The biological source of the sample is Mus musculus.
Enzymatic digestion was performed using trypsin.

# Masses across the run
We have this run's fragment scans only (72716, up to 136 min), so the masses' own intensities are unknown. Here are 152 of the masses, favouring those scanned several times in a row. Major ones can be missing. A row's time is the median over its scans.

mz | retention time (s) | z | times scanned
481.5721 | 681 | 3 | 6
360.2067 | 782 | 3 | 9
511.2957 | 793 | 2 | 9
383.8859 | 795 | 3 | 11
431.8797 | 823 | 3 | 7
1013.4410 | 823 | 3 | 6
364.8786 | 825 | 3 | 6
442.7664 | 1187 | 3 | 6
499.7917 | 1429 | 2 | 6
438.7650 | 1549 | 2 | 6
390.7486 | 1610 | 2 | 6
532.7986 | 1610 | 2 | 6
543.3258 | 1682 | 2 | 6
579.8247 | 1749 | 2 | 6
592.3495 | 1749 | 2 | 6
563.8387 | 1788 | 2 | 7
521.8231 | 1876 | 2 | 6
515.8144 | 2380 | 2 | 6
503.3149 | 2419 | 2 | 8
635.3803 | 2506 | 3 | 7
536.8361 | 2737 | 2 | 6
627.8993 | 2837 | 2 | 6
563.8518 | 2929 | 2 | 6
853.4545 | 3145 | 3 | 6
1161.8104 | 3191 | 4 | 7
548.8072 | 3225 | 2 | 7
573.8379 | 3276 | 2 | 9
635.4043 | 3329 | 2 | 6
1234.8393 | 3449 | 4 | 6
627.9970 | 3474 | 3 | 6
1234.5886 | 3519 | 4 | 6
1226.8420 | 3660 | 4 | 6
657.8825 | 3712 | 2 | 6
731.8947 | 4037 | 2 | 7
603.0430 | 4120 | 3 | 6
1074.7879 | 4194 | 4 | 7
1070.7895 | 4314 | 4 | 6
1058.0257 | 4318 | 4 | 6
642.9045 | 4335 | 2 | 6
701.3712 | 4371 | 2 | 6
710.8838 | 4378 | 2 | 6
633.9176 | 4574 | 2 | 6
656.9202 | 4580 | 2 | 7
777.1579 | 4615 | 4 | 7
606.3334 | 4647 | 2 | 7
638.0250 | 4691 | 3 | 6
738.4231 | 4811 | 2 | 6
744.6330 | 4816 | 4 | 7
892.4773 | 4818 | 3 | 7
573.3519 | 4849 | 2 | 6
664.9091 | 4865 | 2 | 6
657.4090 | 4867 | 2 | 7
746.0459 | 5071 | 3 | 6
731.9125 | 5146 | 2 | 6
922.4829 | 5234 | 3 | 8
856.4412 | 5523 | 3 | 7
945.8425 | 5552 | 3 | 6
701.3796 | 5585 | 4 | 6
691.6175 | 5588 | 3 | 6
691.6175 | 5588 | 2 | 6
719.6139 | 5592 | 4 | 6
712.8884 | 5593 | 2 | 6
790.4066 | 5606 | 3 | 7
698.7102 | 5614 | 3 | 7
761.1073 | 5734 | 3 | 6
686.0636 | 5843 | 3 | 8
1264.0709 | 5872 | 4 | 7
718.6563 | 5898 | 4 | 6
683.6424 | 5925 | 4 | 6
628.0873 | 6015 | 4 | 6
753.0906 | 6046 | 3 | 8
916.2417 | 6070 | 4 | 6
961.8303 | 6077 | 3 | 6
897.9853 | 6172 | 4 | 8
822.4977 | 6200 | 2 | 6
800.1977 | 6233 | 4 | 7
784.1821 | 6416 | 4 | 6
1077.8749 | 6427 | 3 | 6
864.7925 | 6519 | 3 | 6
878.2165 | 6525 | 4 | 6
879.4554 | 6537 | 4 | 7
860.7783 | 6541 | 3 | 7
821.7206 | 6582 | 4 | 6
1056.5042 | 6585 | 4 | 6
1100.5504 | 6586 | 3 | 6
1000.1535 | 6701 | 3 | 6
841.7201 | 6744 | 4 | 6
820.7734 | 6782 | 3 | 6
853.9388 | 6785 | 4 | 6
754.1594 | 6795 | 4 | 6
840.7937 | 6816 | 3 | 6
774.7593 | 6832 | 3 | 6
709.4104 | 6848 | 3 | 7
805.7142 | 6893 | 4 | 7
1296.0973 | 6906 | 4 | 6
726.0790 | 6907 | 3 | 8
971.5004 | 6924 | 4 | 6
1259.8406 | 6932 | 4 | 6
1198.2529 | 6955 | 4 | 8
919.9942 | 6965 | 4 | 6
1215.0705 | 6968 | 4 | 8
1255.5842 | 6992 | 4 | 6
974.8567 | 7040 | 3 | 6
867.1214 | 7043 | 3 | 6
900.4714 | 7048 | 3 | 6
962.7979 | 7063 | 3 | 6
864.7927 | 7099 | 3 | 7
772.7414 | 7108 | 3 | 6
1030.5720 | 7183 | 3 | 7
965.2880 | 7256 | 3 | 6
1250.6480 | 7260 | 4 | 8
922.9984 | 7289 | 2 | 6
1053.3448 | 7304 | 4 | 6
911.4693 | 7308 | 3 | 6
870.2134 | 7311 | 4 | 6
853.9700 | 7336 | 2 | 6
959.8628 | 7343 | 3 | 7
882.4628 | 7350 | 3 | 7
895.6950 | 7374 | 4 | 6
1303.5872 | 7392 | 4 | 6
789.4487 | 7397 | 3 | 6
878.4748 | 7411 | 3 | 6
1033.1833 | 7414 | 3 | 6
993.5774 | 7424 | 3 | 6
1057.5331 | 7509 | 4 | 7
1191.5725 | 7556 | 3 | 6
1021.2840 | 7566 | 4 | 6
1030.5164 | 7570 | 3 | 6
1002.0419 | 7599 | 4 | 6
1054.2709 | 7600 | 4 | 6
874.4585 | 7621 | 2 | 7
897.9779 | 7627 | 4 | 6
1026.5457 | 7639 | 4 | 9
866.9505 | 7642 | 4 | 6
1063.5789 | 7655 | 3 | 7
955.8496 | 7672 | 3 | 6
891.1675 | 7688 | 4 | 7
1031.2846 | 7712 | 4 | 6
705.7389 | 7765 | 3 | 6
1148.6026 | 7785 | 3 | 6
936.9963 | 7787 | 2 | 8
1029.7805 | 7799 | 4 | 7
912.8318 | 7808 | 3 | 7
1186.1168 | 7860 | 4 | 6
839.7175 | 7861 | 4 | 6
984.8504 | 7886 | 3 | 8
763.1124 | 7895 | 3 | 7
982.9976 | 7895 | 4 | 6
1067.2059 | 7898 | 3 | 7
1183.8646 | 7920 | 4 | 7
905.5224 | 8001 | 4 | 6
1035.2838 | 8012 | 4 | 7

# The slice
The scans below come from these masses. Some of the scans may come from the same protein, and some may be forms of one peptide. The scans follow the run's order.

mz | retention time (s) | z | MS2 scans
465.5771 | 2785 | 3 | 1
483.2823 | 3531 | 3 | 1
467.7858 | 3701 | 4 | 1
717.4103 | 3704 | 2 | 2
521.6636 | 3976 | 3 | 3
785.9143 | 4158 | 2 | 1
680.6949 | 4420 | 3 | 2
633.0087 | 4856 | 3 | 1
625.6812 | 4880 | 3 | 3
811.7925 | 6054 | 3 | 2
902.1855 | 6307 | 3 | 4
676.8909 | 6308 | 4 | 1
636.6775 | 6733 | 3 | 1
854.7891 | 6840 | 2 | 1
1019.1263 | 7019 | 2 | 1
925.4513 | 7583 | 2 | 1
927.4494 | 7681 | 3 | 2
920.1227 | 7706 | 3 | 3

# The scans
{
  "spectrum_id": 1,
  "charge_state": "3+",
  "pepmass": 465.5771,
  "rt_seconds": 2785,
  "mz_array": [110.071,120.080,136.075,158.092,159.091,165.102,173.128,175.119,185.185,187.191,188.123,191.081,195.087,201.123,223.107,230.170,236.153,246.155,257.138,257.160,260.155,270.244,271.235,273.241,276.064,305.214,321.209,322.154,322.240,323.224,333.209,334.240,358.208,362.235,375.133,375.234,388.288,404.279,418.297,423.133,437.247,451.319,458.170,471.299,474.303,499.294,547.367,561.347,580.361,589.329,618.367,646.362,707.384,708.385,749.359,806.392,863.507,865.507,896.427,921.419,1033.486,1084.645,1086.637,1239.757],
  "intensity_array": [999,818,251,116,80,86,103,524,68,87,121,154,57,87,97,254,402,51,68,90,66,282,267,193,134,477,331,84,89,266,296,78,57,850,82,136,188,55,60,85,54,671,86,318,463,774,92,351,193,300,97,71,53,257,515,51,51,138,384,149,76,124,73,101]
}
First choice: [+304.2071]-GHFC[+57.0215]DVTVR
Certainty: near certain
Annotation:
110.07 imm. H
120.08 imm. F
158.09 y1-NH3
173.13 int. VT-CO
175.12 y1
188.12 y3++
201.12 int. VT
257.16 y2-NH3
276.06 int. C[+57.0215]D
305.21 intact tag
334.24 a1
358.21 y3-NH3
362.24 b1
375.13 int. C[+57.0215]DV
375.23 y3
423.13 int. FC[+57.0215]D
471.30 a2
474.30 y4
499.29 b2
589.33 y5
618.37 a3
646.36 b3
749.36 y6
806.39 b4
896.43 y7
921.42 b5
1033.49 y8

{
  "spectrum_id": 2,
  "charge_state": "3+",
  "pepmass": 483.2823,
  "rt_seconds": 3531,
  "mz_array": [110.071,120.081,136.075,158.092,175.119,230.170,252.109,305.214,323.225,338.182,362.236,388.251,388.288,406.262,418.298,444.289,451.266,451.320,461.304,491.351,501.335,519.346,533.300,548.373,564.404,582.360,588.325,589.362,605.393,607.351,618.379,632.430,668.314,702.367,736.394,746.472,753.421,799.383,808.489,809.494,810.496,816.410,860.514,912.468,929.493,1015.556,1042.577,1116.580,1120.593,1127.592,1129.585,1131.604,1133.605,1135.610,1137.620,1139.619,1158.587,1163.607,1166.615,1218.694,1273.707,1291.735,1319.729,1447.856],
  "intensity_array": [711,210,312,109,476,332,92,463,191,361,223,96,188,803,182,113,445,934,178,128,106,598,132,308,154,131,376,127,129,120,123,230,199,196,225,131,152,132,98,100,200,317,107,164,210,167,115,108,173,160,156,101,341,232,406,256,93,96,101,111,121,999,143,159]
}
First choice: [+304.2071]-TILNNHIYR
Certainty: near certain
Annotation:
110.07 imm. H
136.08 imm. Y
158.09 y1-NH3
175.12 y1
252.11 int. NH
305.21 intact tag
338.18 y2
406.26 b1
451.27 y3
491.35 a2
501.34 b2-H2O
519.35 b2
588.33 y4
632.43 b3
702.37 y5
746.47 b4
799.38 y6-NH3
816.41 y6
860.51 b5
912.47 y7-NH3
929.49 y7
1042.58 y8

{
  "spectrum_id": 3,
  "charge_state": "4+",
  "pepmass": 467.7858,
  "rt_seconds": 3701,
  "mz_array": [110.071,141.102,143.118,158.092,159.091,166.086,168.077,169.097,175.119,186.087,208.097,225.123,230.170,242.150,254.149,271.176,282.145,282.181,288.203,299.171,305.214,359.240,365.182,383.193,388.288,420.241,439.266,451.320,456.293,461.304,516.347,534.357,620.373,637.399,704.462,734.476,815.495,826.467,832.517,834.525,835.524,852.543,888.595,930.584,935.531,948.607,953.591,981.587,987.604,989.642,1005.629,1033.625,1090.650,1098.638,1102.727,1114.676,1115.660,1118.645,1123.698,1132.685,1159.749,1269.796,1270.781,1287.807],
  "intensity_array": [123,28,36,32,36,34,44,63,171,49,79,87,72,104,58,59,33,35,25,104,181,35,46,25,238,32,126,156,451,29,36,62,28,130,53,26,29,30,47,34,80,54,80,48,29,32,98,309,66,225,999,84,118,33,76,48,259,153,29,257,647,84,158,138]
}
First choice: [+304.2071]-DK[+304.2071]EHLWK[+304.2071]
Certainty: near certain
Annotation:
110.07 imm. H
159.09 imm. W
305.21 intact tag
420.24 b1
451.32 y1
620.37 y2-NH3
637.40 y2
835.52 b2-NH3
852.54 b2
953.59 a3
981.59 b3
1090.65 a4
1118.65 b4

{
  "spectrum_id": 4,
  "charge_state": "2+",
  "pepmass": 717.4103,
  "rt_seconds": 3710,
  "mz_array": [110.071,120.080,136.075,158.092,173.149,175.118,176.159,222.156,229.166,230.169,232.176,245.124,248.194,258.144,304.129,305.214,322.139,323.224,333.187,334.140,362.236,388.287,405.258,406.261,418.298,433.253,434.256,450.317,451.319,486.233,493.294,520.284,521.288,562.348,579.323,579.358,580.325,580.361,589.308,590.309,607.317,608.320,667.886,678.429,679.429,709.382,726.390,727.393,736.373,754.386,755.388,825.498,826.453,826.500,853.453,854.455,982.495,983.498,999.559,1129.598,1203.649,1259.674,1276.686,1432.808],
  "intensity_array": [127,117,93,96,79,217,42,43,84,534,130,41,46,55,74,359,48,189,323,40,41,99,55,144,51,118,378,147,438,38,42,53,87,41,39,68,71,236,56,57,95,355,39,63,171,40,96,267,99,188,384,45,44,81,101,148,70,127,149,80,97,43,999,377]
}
First choice: [+304.2071]-ESSFVEK[+304.2071]
Certainty: near certain
Annotation:
120.08 imm. F
304.13 int. SSF-H2O
305.21 intact tag
322.14 int. SSF
406.26 a1
434.26 b1
451.32 y1
493.29 a2
521.29 b2
562.35 y2-H2O
580.33 a3
580.36 y2
590.31 b3-H2O
608.32 b3
679.43 y3
727.39 a4
755.39 b4
826.50 y4
854.46 b5
983.50 b6

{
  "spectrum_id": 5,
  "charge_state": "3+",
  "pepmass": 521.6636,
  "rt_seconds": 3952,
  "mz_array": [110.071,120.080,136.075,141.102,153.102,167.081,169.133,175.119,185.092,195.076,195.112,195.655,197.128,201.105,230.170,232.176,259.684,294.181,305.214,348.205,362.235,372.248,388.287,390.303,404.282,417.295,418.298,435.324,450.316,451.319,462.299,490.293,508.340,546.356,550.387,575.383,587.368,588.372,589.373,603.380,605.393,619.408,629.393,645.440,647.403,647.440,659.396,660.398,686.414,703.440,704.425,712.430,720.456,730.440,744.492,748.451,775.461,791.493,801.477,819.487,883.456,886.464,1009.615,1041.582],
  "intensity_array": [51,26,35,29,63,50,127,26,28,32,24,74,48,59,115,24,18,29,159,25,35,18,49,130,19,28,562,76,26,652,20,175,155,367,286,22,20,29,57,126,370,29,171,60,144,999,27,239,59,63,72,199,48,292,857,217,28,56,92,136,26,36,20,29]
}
First choice: [+304.2071]-IQTTAPPVK[+304.2071]
Certainty: near certain
Annotation:
169.13 int. PV-CO
195.11 int. PP
197.13 int. PV
294.18 int. PPV
305.21 intact tag
390.30 a1
418.30 b1
451.32 y1
546.36 b2
550.39 y2
619.41 a3
629.39 b3-H2O
647.40 b3
647.44 y3
720.46 a4
730.44 b4-H2O
744.49 y4
748.45 b4
791.49 a5
801.48 b5-H2O
819.49 b5

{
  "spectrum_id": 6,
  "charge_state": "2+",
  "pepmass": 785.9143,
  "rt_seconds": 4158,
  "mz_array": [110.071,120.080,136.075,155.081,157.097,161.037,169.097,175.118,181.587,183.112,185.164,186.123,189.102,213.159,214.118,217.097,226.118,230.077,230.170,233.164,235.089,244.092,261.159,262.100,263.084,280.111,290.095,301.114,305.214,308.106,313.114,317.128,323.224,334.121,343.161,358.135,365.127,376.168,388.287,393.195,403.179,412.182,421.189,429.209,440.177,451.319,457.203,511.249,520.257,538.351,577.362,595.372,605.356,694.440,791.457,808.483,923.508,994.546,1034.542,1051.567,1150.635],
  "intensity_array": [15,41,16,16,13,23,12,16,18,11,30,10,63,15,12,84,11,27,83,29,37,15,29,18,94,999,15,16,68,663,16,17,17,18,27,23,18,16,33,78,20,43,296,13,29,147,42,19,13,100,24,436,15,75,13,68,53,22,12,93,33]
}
First choice: C[+57.0215]FIVGADNVGSK[+304.2071]
Certainty: near certain
Annotation:
120.08 imm. F
157.10 int. VG
185.16 int. IV-CO
186.12 int. NV-CO
213.16 int. IV
214.12 int. NV
230.08 int. DN
233.16 int. FI-CO
244.09 int. GAD
261.16 int. FI
280.11 a2
290.10 b2-H2O
301.11 int. ADN
305.21 intact tag
308.11 b2
343.16 int. VGAD
358.14 int. GADN
393.20 a3
403.18 b3-H2O
421.19 b3
451.32 y1
520.26 b4
538.35 y2
577.36 y3-H2O
595.37 y3
694.44 y4
791.46 y5-NH3
808.48 y5
923.51 y6
994.55 y7
1034.54 y8-NH3
1051.57 y8
1150.64 y9

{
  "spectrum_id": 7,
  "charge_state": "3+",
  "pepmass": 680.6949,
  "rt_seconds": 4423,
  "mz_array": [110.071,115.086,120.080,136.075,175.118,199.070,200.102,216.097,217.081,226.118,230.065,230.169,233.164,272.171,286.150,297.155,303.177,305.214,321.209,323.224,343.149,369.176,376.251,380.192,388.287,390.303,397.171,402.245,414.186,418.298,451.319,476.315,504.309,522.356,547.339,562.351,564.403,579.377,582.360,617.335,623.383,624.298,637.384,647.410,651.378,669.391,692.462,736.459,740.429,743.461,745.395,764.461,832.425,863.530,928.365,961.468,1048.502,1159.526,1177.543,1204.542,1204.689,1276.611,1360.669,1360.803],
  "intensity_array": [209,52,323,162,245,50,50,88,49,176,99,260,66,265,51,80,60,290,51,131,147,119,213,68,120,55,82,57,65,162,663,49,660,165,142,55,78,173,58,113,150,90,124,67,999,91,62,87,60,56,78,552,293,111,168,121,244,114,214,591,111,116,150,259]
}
First choice: [+304.2071]-AQFLVESESQNTVQR
Certainty: near certain
Annotation:
120.08 imm. F
175.12 y1
199.07 int. ES-H2O
216.10 int. SQ
217.08 int. ES
286.15 y2-NH3
303.18 y2
305.21 intact tag
376.25 b1
402.25 y3
476.32 a2
504.31 b2
617.34 y5
623.38 a3
651.38 b3
745.40 y6
764.46 b4
832.43 y7
863.53 b5
961.47 y8
1048.50 y9
1159.53 y10-H2O
1177.54 y10
1276.61 y11

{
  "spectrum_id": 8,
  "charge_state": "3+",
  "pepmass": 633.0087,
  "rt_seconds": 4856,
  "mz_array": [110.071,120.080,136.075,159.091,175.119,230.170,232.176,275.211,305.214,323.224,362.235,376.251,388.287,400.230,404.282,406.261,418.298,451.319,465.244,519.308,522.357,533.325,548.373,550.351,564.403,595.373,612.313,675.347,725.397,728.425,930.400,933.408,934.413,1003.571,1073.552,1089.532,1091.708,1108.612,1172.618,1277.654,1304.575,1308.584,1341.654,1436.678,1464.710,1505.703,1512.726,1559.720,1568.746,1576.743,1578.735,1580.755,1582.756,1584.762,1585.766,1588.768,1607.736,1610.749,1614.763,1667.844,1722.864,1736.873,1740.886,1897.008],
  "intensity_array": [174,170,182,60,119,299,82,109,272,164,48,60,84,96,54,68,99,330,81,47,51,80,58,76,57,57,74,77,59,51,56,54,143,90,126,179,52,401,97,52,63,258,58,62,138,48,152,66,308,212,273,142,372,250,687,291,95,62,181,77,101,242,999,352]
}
First choice: [+304.2071]-C[+57.0215]FIVGADNVGSK[+304.2071] with a sodium ion in place of a proton (+21.982 Da); the site is not settled
Certainty: toss-up
Annotation:
120.08 imm. F
305.21 intact tag
451.32 y1
465.24 b1
595.37 y3
612.31 b2
725.40 b3
1073.55 y8
1089.53 b7
1172.62 y9
1341.65 b10-H2O
1897.01 p

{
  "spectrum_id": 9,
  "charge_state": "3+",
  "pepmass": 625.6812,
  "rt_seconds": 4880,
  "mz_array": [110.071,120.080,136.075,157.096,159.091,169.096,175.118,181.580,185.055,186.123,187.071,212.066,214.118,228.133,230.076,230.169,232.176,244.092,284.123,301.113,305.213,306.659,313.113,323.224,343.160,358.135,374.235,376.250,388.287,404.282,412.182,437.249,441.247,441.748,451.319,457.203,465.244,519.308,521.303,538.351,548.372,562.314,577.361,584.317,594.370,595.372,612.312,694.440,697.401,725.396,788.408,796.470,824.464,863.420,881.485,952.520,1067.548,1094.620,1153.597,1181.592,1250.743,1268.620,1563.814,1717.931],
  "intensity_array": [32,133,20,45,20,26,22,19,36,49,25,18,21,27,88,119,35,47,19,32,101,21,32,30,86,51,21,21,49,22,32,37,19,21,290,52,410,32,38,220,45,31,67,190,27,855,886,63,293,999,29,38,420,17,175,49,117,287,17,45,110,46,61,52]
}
Relative to scan 6, the neutral mass is about 304.21 Da heavier. The peaks in common include that scan's y1, y2, y3 and y4. Shifted by that mass: scan 6's b2 to 612.31, b3 to 725.40, b4 to 824.46.
First choice: [+304.2071]-C[+57.0215]FIVGADNVGSK[+304.2071]
Certainty: near certain
Annotation:
120.08 imm. F
157.10 int. VG
186.12 int. NV-CO
187.07 int. AD
214.12 int. NV
228.13 int. VGA
230.08 int. DN
244.09 int. GAD
301.11 int. ADN
305.21 intact tag
343.16 int. VGAD
358.14 int. GADN
437.25 a1
451.32 y1
465.24 b1
538.35 y2
577.36 y3-H2O
584.32 a2
595.37 y3
612.31 b2
694.44 y4
697.40 a3
725.40 b3
796.47 a4
824.46 b4
881.49 b5
952.52 b6
1067.55 b7
1153.60 a8
1181.59 b8

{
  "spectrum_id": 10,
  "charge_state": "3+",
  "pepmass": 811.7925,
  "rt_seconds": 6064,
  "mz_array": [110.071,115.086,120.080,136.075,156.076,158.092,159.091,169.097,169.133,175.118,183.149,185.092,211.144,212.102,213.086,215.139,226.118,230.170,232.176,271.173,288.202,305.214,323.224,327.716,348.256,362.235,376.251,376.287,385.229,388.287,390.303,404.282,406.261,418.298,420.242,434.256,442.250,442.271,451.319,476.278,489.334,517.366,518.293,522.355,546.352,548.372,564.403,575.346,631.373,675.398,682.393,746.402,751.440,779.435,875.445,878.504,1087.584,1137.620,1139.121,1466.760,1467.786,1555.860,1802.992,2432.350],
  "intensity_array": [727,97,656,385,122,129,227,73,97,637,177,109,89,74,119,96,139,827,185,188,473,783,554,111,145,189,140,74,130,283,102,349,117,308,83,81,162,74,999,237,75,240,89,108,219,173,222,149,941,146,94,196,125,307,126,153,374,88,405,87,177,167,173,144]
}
First choice: [+304.2071]-GNVGFVFTK[+304.2071]EDLTEIR
Certainty: near certain
Annotation:
120.08 imm. F
158.09 y1-NH3
175.12 y1
271.17 y2-NH3
288.20 y2
305.21 intact tag
362.24 b1
476.28 b2
518.29 y4
575.35 b3
631.37 y5
746.40 y6
751.44 a5
779.44 b5
875.45 y7
878.50 b6
1555.86 y10
1802.99 b11

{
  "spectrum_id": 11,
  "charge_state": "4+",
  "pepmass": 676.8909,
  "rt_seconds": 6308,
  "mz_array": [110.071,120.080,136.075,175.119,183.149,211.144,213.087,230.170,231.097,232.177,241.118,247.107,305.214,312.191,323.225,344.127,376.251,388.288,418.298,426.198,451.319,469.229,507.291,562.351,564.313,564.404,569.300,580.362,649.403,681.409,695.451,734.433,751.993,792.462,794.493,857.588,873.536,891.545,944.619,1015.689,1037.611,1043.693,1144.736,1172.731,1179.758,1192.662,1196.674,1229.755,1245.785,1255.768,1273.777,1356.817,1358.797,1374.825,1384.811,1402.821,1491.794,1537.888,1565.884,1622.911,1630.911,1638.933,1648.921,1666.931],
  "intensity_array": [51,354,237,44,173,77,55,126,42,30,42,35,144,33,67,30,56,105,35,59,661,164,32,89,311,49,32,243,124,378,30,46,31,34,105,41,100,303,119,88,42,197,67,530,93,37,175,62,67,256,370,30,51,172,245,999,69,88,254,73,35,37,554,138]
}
First choice: [+304.2071]-RVLALSVETEYTFPLTEK[+304.2071]
Certainty: near certain
Annotation:
120.08 imm. F
136.08 imm. Y
183.15 int. PL-CO
211.14 int. PL
213.09 int. ET-H2O
231.10 int. ET
305.21 intact tag
312.19 int. PLT
451.32 y1
562.35 y2-H2O
580.36 y2
681.41 y3
794.49 y4
857.59 b5
873.54 y5-H2O
891.55 y5
944.62 b6
1015.69 a7
1043.69 b7
1144.74 a8
1172.73 b8
1245.79 a9
1255.77 b9-H2O
1273.78 b9
1374.83 a10
1384.81 b10-H2O
1402.82 b10
1537.89 a11
1565.88 b11
1638.93 a12
1648.92 b12-H2O
1666.93 b12

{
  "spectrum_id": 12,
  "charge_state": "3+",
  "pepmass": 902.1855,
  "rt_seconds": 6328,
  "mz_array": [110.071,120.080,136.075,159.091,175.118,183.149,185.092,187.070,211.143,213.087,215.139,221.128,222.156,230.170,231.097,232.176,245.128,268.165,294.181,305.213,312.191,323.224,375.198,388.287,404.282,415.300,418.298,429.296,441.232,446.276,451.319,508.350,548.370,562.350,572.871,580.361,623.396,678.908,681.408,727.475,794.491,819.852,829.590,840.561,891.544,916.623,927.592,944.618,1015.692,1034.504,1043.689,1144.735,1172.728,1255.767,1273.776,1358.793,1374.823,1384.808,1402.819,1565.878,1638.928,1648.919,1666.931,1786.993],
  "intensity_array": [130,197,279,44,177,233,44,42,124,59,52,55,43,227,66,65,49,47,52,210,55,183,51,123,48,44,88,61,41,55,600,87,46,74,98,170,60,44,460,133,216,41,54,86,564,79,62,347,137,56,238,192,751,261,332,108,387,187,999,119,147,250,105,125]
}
The same neutral mass as scan 11, at another charge and at about the same time. Shared peaks include that scan's b10, b11, b12, y1, y2, y3, y4 and y5.
First choice: [+304.2071]-RVLALSVETEYTFPLTEK[+304.2071]
Certainty: near certain
Annotation:
120.08 imm. F
136.08 imm. Y
183.15 int. PL-CO
211.14 int. PL
213.09 int. ET-H2O
215.14 int. LT
231.10 int. ET
245.13 int. FP
294.18 int. PLT-H2O
305.21 intact tag
312.19 int. PLT
429.30 b5++
441.23 int. PLTE
446.28 y5++
451.32 y1
562.35 y2-H2O
580.36 y2
681.41 y3
727.48 b4-NH3
794.49 y4
840.56 b5-NH3
891.54 y5
916.62 a6
927.59 b6-NH3
944.62 b6
1015.69 a7
1043.69 b7
1144.74 a8
1172.73 b8
1255.77 b9-H2O
1273.78 b9
1374.82 a10
1384.81 b10-H2O
1402.82 b10
1565.88 b11
1638.93 a12
1648.92 b12-H2O
1666.93 b12

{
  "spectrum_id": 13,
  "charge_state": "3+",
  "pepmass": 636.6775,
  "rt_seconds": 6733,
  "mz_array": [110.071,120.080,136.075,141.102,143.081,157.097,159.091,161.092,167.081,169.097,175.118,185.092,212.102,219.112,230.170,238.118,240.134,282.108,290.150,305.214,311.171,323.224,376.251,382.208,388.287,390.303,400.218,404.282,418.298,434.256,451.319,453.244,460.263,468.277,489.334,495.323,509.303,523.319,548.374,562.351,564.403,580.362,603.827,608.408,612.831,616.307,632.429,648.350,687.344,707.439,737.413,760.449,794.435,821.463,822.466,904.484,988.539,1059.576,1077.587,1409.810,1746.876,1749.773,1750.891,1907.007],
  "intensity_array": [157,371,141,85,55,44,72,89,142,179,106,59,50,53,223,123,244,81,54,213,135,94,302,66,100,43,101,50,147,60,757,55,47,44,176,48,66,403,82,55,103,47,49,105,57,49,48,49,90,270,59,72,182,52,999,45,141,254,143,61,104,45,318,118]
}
First choice: [+304.2071]-AFLADPSAFAAAAPAAAA
Certainty: very likely
Annotation:
120.08 imm. F
143.08 y2-H2O
161.09 y2
240.13 int. AAP
290.15 int. AFA
305.21 intact tag
311.17 int. AAAP
376.25 b1
400.22 y5
495.32 a2
523.32 b2
608.41 a3
707.44 b4
822.47 b5
988.54 b7-H2O
1059.58 b8-H2O
1077.59 b8

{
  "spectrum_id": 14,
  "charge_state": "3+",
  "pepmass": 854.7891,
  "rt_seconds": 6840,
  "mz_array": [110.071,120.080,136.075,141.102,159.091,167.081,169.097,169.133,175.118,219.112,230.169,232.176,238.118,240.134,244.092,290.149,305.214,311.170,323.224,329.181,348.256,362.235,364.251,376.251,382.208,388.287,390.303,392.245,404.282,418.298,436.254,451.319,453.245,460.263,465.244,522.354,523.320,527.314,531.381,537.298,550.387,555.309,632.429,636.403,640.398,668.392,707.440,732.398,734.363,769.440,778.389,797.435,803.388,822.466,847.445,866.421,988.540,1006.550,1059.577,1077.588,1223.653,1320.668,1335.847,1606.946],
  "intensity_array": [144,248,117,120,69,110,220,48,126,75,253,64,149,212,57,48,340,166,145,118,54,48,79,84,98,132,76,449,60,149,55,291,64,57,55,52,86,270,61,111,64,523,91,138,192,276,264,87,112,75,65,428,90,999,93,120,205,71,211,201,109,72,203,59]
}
Against scan 13, the neutral mass is about 654.33 Da heavier. Recurring here: that scan's b1, b2, b4, b5 and b8.
First choice: [+304.2071]-AFLADPSAFAAAAPAAAATTAAPAAA
Certainty: very likely
Annotation:
120.08 imm. F
240.13 int. AAP
290.15 int. AFA
305.21 intact tag
311.17 y4-H2O
329.18 y4
348.26 a1
376.25 b1
382.21 int. PAAAA
523.32 b2
636.40 b3
707.44 b4
822.47 b5
988.54 b7-H2O
1006.55 b7
1059.58 b8-H2O
1077.59 b8

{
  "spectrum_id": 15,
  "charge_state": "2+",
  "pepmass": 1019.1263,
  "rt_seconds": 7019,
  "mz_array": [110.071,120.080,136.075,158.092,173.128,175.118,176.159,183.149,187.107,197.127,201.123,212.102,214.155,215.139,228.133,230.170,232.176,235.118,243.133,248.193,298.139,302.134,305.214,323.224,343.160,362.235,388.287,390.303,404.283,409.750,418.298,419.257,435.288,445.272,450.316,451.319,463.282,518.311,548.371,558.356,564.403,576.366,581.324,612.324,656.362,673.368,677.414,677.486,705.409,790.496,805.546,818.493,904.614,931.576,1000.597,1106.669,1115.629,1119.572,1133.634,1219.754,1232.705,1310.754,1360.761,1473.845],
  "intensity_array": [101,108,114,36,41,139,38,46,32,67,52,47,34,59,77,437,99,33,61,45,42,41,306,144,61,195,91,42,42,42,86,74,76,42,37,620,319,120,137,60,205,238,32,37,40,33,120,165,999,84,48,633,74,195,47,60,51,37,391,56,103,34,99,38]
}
First choice: [+304.2071]-GTIEILSDVQLIK[+304.2071]
Certainty: near certain
Annotation:
173.13 int. LS-CO
197.13 int. TI-H2O
201.12 int. LS
215.14 int. TI
228.13 int. VQ
243.13 int. IE
302.13 int. SDV
305.21 intact tag
343.16 int. DVQ
362.24 b1
435.29 a2
445.27 b2-H2O
451.32 y1
463.28 b2
548.37 a3
558.36 b3-H2O
564.40 y2
576.37 b3
677.41 a4
677.49 y3
705.41 b4
790.50 a5
805.55 y4
818.49 b5
904.61 y5
931.58 b6
1000.60 b7-H2O
1106.67 y7
1115.63 b8-H2O
1133.63 b8
1219.75 y8
1232.71 b9
1360.76 b10
1473.85 b11

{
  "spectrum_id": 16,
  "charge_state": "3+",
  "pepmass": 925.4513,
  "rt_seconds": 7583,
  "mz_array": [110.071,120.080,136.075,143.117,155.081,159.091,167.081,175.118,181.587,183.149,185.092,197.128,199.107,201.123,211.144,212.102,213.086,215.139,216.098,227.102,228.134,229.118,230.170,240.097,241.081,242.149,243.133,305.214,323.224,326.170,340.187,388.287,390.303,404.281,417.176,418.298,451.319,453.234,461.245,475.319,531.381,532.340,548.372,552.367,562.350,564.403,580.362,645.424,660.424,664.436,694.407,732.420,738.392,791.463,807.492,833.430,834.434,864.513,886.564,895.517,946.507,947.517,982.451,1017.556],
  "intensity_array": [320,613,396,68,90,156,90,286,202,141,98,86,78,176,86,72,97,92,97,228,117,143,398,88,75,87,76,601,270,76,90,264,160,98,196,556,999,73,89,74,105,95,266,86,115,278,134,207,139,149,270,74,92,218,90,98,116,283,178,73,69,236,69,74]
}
First choice: [+304.2071]-IFELGLGDDDGNLEEDFITW[+15.9949]R
Certainty: long shot
Annotation:
120.08 imm. F
159.09 imm. W
175.12 y1
228.13 int. GLG
305.21 intact tag
390.30 a1
418.30 b1
694.41 b3
738.39 y5
807.49 b4
864.51 b5

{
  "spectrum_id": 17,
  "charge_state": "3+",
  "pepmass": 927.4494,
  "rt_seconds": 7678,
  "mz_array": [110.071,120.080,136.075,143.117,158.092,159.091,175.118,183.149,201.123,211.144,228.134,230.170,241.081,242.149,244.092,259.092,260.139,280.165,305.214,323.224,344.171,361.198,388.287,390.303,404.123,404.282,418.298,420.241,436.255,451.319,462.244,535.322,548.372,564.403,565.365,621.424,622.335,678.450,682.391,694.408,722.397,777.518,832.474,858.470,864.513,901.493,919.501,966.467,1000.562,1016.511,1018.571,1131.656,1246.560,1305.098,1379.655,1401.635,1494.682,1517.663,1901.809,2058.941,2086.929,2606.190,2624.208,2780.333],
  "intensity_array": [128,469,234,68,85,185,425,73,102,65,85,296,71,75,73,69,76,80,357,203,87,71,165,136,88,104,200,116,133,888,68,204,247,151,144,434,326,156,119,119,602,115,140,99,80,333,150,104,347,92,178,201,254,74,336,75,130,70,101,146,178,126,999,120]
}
First choice: [+304.2071]-IFELGLGDDDGNLEEDFITWR, carrying a sodium ion in place of a proton (+21.982 Da) at an undetermined site
Certainty: very likely
Annotation:
120.08 imm. F
158.09 y1-NH3
159.09 imm. W
175.12 y1
228.13 int. GLG
305.21 intact tag
344.17 y2-NH3
361.20 y2
390.30 a1
418.30 b1
462.24 y3
565.37 b2
694.41 b3
722.40 y5
864.51 b5
966.47 y7
1379.66 y11
1494.68 y12
2058.94 b16
2086.93 y18
2780.33 p

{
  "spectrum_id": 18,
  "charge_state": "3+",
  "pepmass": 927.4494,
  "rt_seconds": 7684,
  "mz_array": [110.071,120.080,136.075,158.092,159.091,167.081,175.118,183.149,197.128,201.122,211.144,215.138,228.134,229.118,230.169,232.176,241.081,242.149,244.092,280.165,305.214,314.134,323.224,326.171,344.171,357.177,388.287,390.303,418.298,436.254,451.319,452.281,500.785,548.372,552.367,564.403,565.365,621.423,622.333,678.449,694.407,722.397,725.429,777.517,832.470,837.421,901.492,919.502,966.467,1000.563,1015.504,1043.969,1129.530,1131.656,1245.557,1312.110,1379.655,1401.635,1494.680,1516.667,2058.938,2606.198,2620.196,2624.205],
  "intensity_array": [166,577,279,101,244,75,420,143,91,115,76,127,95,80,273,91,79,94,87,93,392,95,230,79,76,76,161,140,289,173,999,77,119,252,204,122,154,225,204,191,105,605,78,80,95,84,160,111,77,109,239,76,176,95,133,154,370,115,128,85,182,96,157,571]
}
First choice: [+304.2071]-IFELGLGDDDGNLEEDFITWR and a sodium ion in place of a proton (+21.982 Da), position not fixed by the fragments
Certainty: toss-up
Annotation:
120.08 imm. F
158.09 y1-NH3
159.09 imm. W
175.12 y1
228.13 int. GLG
305.21 intact tag
344.17 y2-NH3
357.18 int. NLE
390.30 a1
418.30 b1
565.37 b2
694.41 b3
722.40 y5
837.42 y6
966.47 y7
1043.97 y18++
1379.66 y11
1494.68 y12
2058.94 b16
2606.20 b20

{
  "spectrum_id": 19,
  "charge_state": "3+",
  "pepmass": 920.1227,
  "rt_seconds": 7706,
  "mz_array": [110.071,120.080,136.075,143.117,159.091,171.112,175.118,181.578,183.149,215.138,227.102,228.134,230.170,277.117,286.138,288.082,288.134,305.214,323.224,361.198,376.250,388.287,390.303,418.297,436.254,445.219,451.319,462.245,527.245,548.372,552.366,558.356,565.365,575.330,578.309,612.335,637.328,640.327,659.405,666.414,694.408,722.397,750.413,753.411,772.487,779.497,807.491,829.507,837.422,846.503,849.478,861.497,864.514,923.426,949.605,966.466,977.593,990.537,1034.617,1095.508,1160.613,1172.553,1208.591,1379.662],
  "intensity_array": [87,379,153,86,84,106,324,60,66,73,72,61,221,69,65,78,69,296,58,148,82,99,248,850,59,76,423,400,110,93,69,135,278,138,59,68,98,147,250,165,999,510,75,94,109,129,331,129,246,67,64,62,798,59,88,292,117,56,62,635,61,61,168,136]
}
Against scan 17, the neutral mass is about 21.98 Da lighter. The peaks in common include scan 17's b3, b5, y1, y2, y3, y5, y7 and y11.
First choice: [+304.2071]-IFELGLGDDDGNLEEDFITWR
Certainty: near certain
Annotation:
120.08 imm. F
143.12 int. LG-CO
159.09 imm. W
171.11 int. LG
175.12 y1
215.14 int. IT
228.13 int. NL
277.12 int. FE
286.14 int. LGD
288.08 int. GDD
288.13 int. TW
305.21 intact tag
361.20 y2
390.30 a1
418.30 b1
445.22 y3-NH3
462.25 y3
565.37 b2
575.33 y4
666.41 a3
694.41 b3
722.40 y5
779.50 a4
807.49 b4
837.42 y6
846.50 b5-H2O
864.51 b5
949.61 a6
966.47 y7
977.59 b6
1034.62 b7
1095.51 y8
1208.59 y9
1379.66 y11

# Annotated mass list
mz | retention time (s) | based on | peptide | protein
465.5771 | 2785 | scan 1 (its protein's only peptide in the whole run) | [+304.2071]-GHFC[+57.0215]DVTVR | Zbtb20 (or a close relative) (rests on one peptide)
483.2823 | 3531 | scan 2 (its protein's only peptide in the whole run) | [+304.2071]-TILNNHIYR | Poglut3 (rests on one peptide)
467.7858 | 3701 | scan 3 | [+304.2071]-DK[+304.2071]EHLWK[+304.2071] | Por
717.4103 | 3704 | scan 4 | [+304.2071]-ESSFVEK[+304.2071] | Por
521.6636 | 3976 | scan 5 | [+304.2071]-IQTTAPPVK[+304.2071] | Por
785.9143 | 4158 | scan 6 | C[+57.0215]FIVGADNVGSK[+304.2071] | Rplp0
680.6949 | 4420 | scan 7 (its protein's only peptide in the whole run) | [+304.2071]-AQFLVESESQNTVQR | Ercc6l (rests on one peptide)
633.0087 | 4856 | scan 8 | [+304.2071]-C[+57.0215]FIVGADNVGSK[+304.2071] plus a sodium ion in place of a proton (+21.982 Da), site not determined (only a guess) | Rplp0, if the peptide is right
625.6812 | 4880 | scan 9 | [+304.2071]-C[+57.0215]FIVGADNVGSK[+304.2071] | Rplp0
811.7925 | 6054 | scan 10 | [+304.2071]-GNVGFVFTK[+304.2071]EDLTEIR | Rplp0
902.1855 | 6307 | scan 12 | [+304.2071]-RVLALSVETEYTFPLTEK[+304.2071] | Rplp0
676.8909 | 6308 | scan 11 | [+304.2071]-RVLALSVETEYTFPLTEK[+304.2071] | Rplp0
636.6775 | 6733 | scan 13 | [+304.2071]-AFLADPSAFAAAAPAAAA | Rplp0
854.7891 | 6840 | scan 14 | [+304.2071]-AFLADPSAFAAAAPAAAATTAAPAAA | Rplp0
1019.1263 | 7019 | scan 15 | [+304.2071]-GTIEILSDVQLIK[+304.2071] | Rplp0
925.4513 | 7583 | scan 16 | [+304.2071]-IFELGLGDDDGNLEEDFITW[+15.9949]R (only a guess) | Por, if the peptide is right
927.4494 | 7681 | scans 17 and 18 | [+304.2071]-IFELGLGDDDGNLEEDFITWR, carrying a sodium ion in place of a proton (+21.982 Da) at an undetermined site | Por
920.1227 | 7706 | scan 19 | [+304.2071]-IFELGLGDDDGNLEEDFITWR | Por

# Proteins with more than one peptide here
- Scans 3, 4, 5, 17 and 19: 4 peptides of NADPH--cytochrome P450 reductase (Por, P37040). These scans cover residues 57-72, 200-220 and 612-618 of its 678 residues. Scans 16 and 18 may belong here too.
- Scans 6, 9, 10, 11, 12, 13, 14 and 15: 6 peptides of Large ribosomal subunit protein uL10 (Rplp0, P14869). These scans cover residues 27-38, 84-99, 150-162, 247-264 and 267-292 of its 317 residues. Scan 8 may belong here too.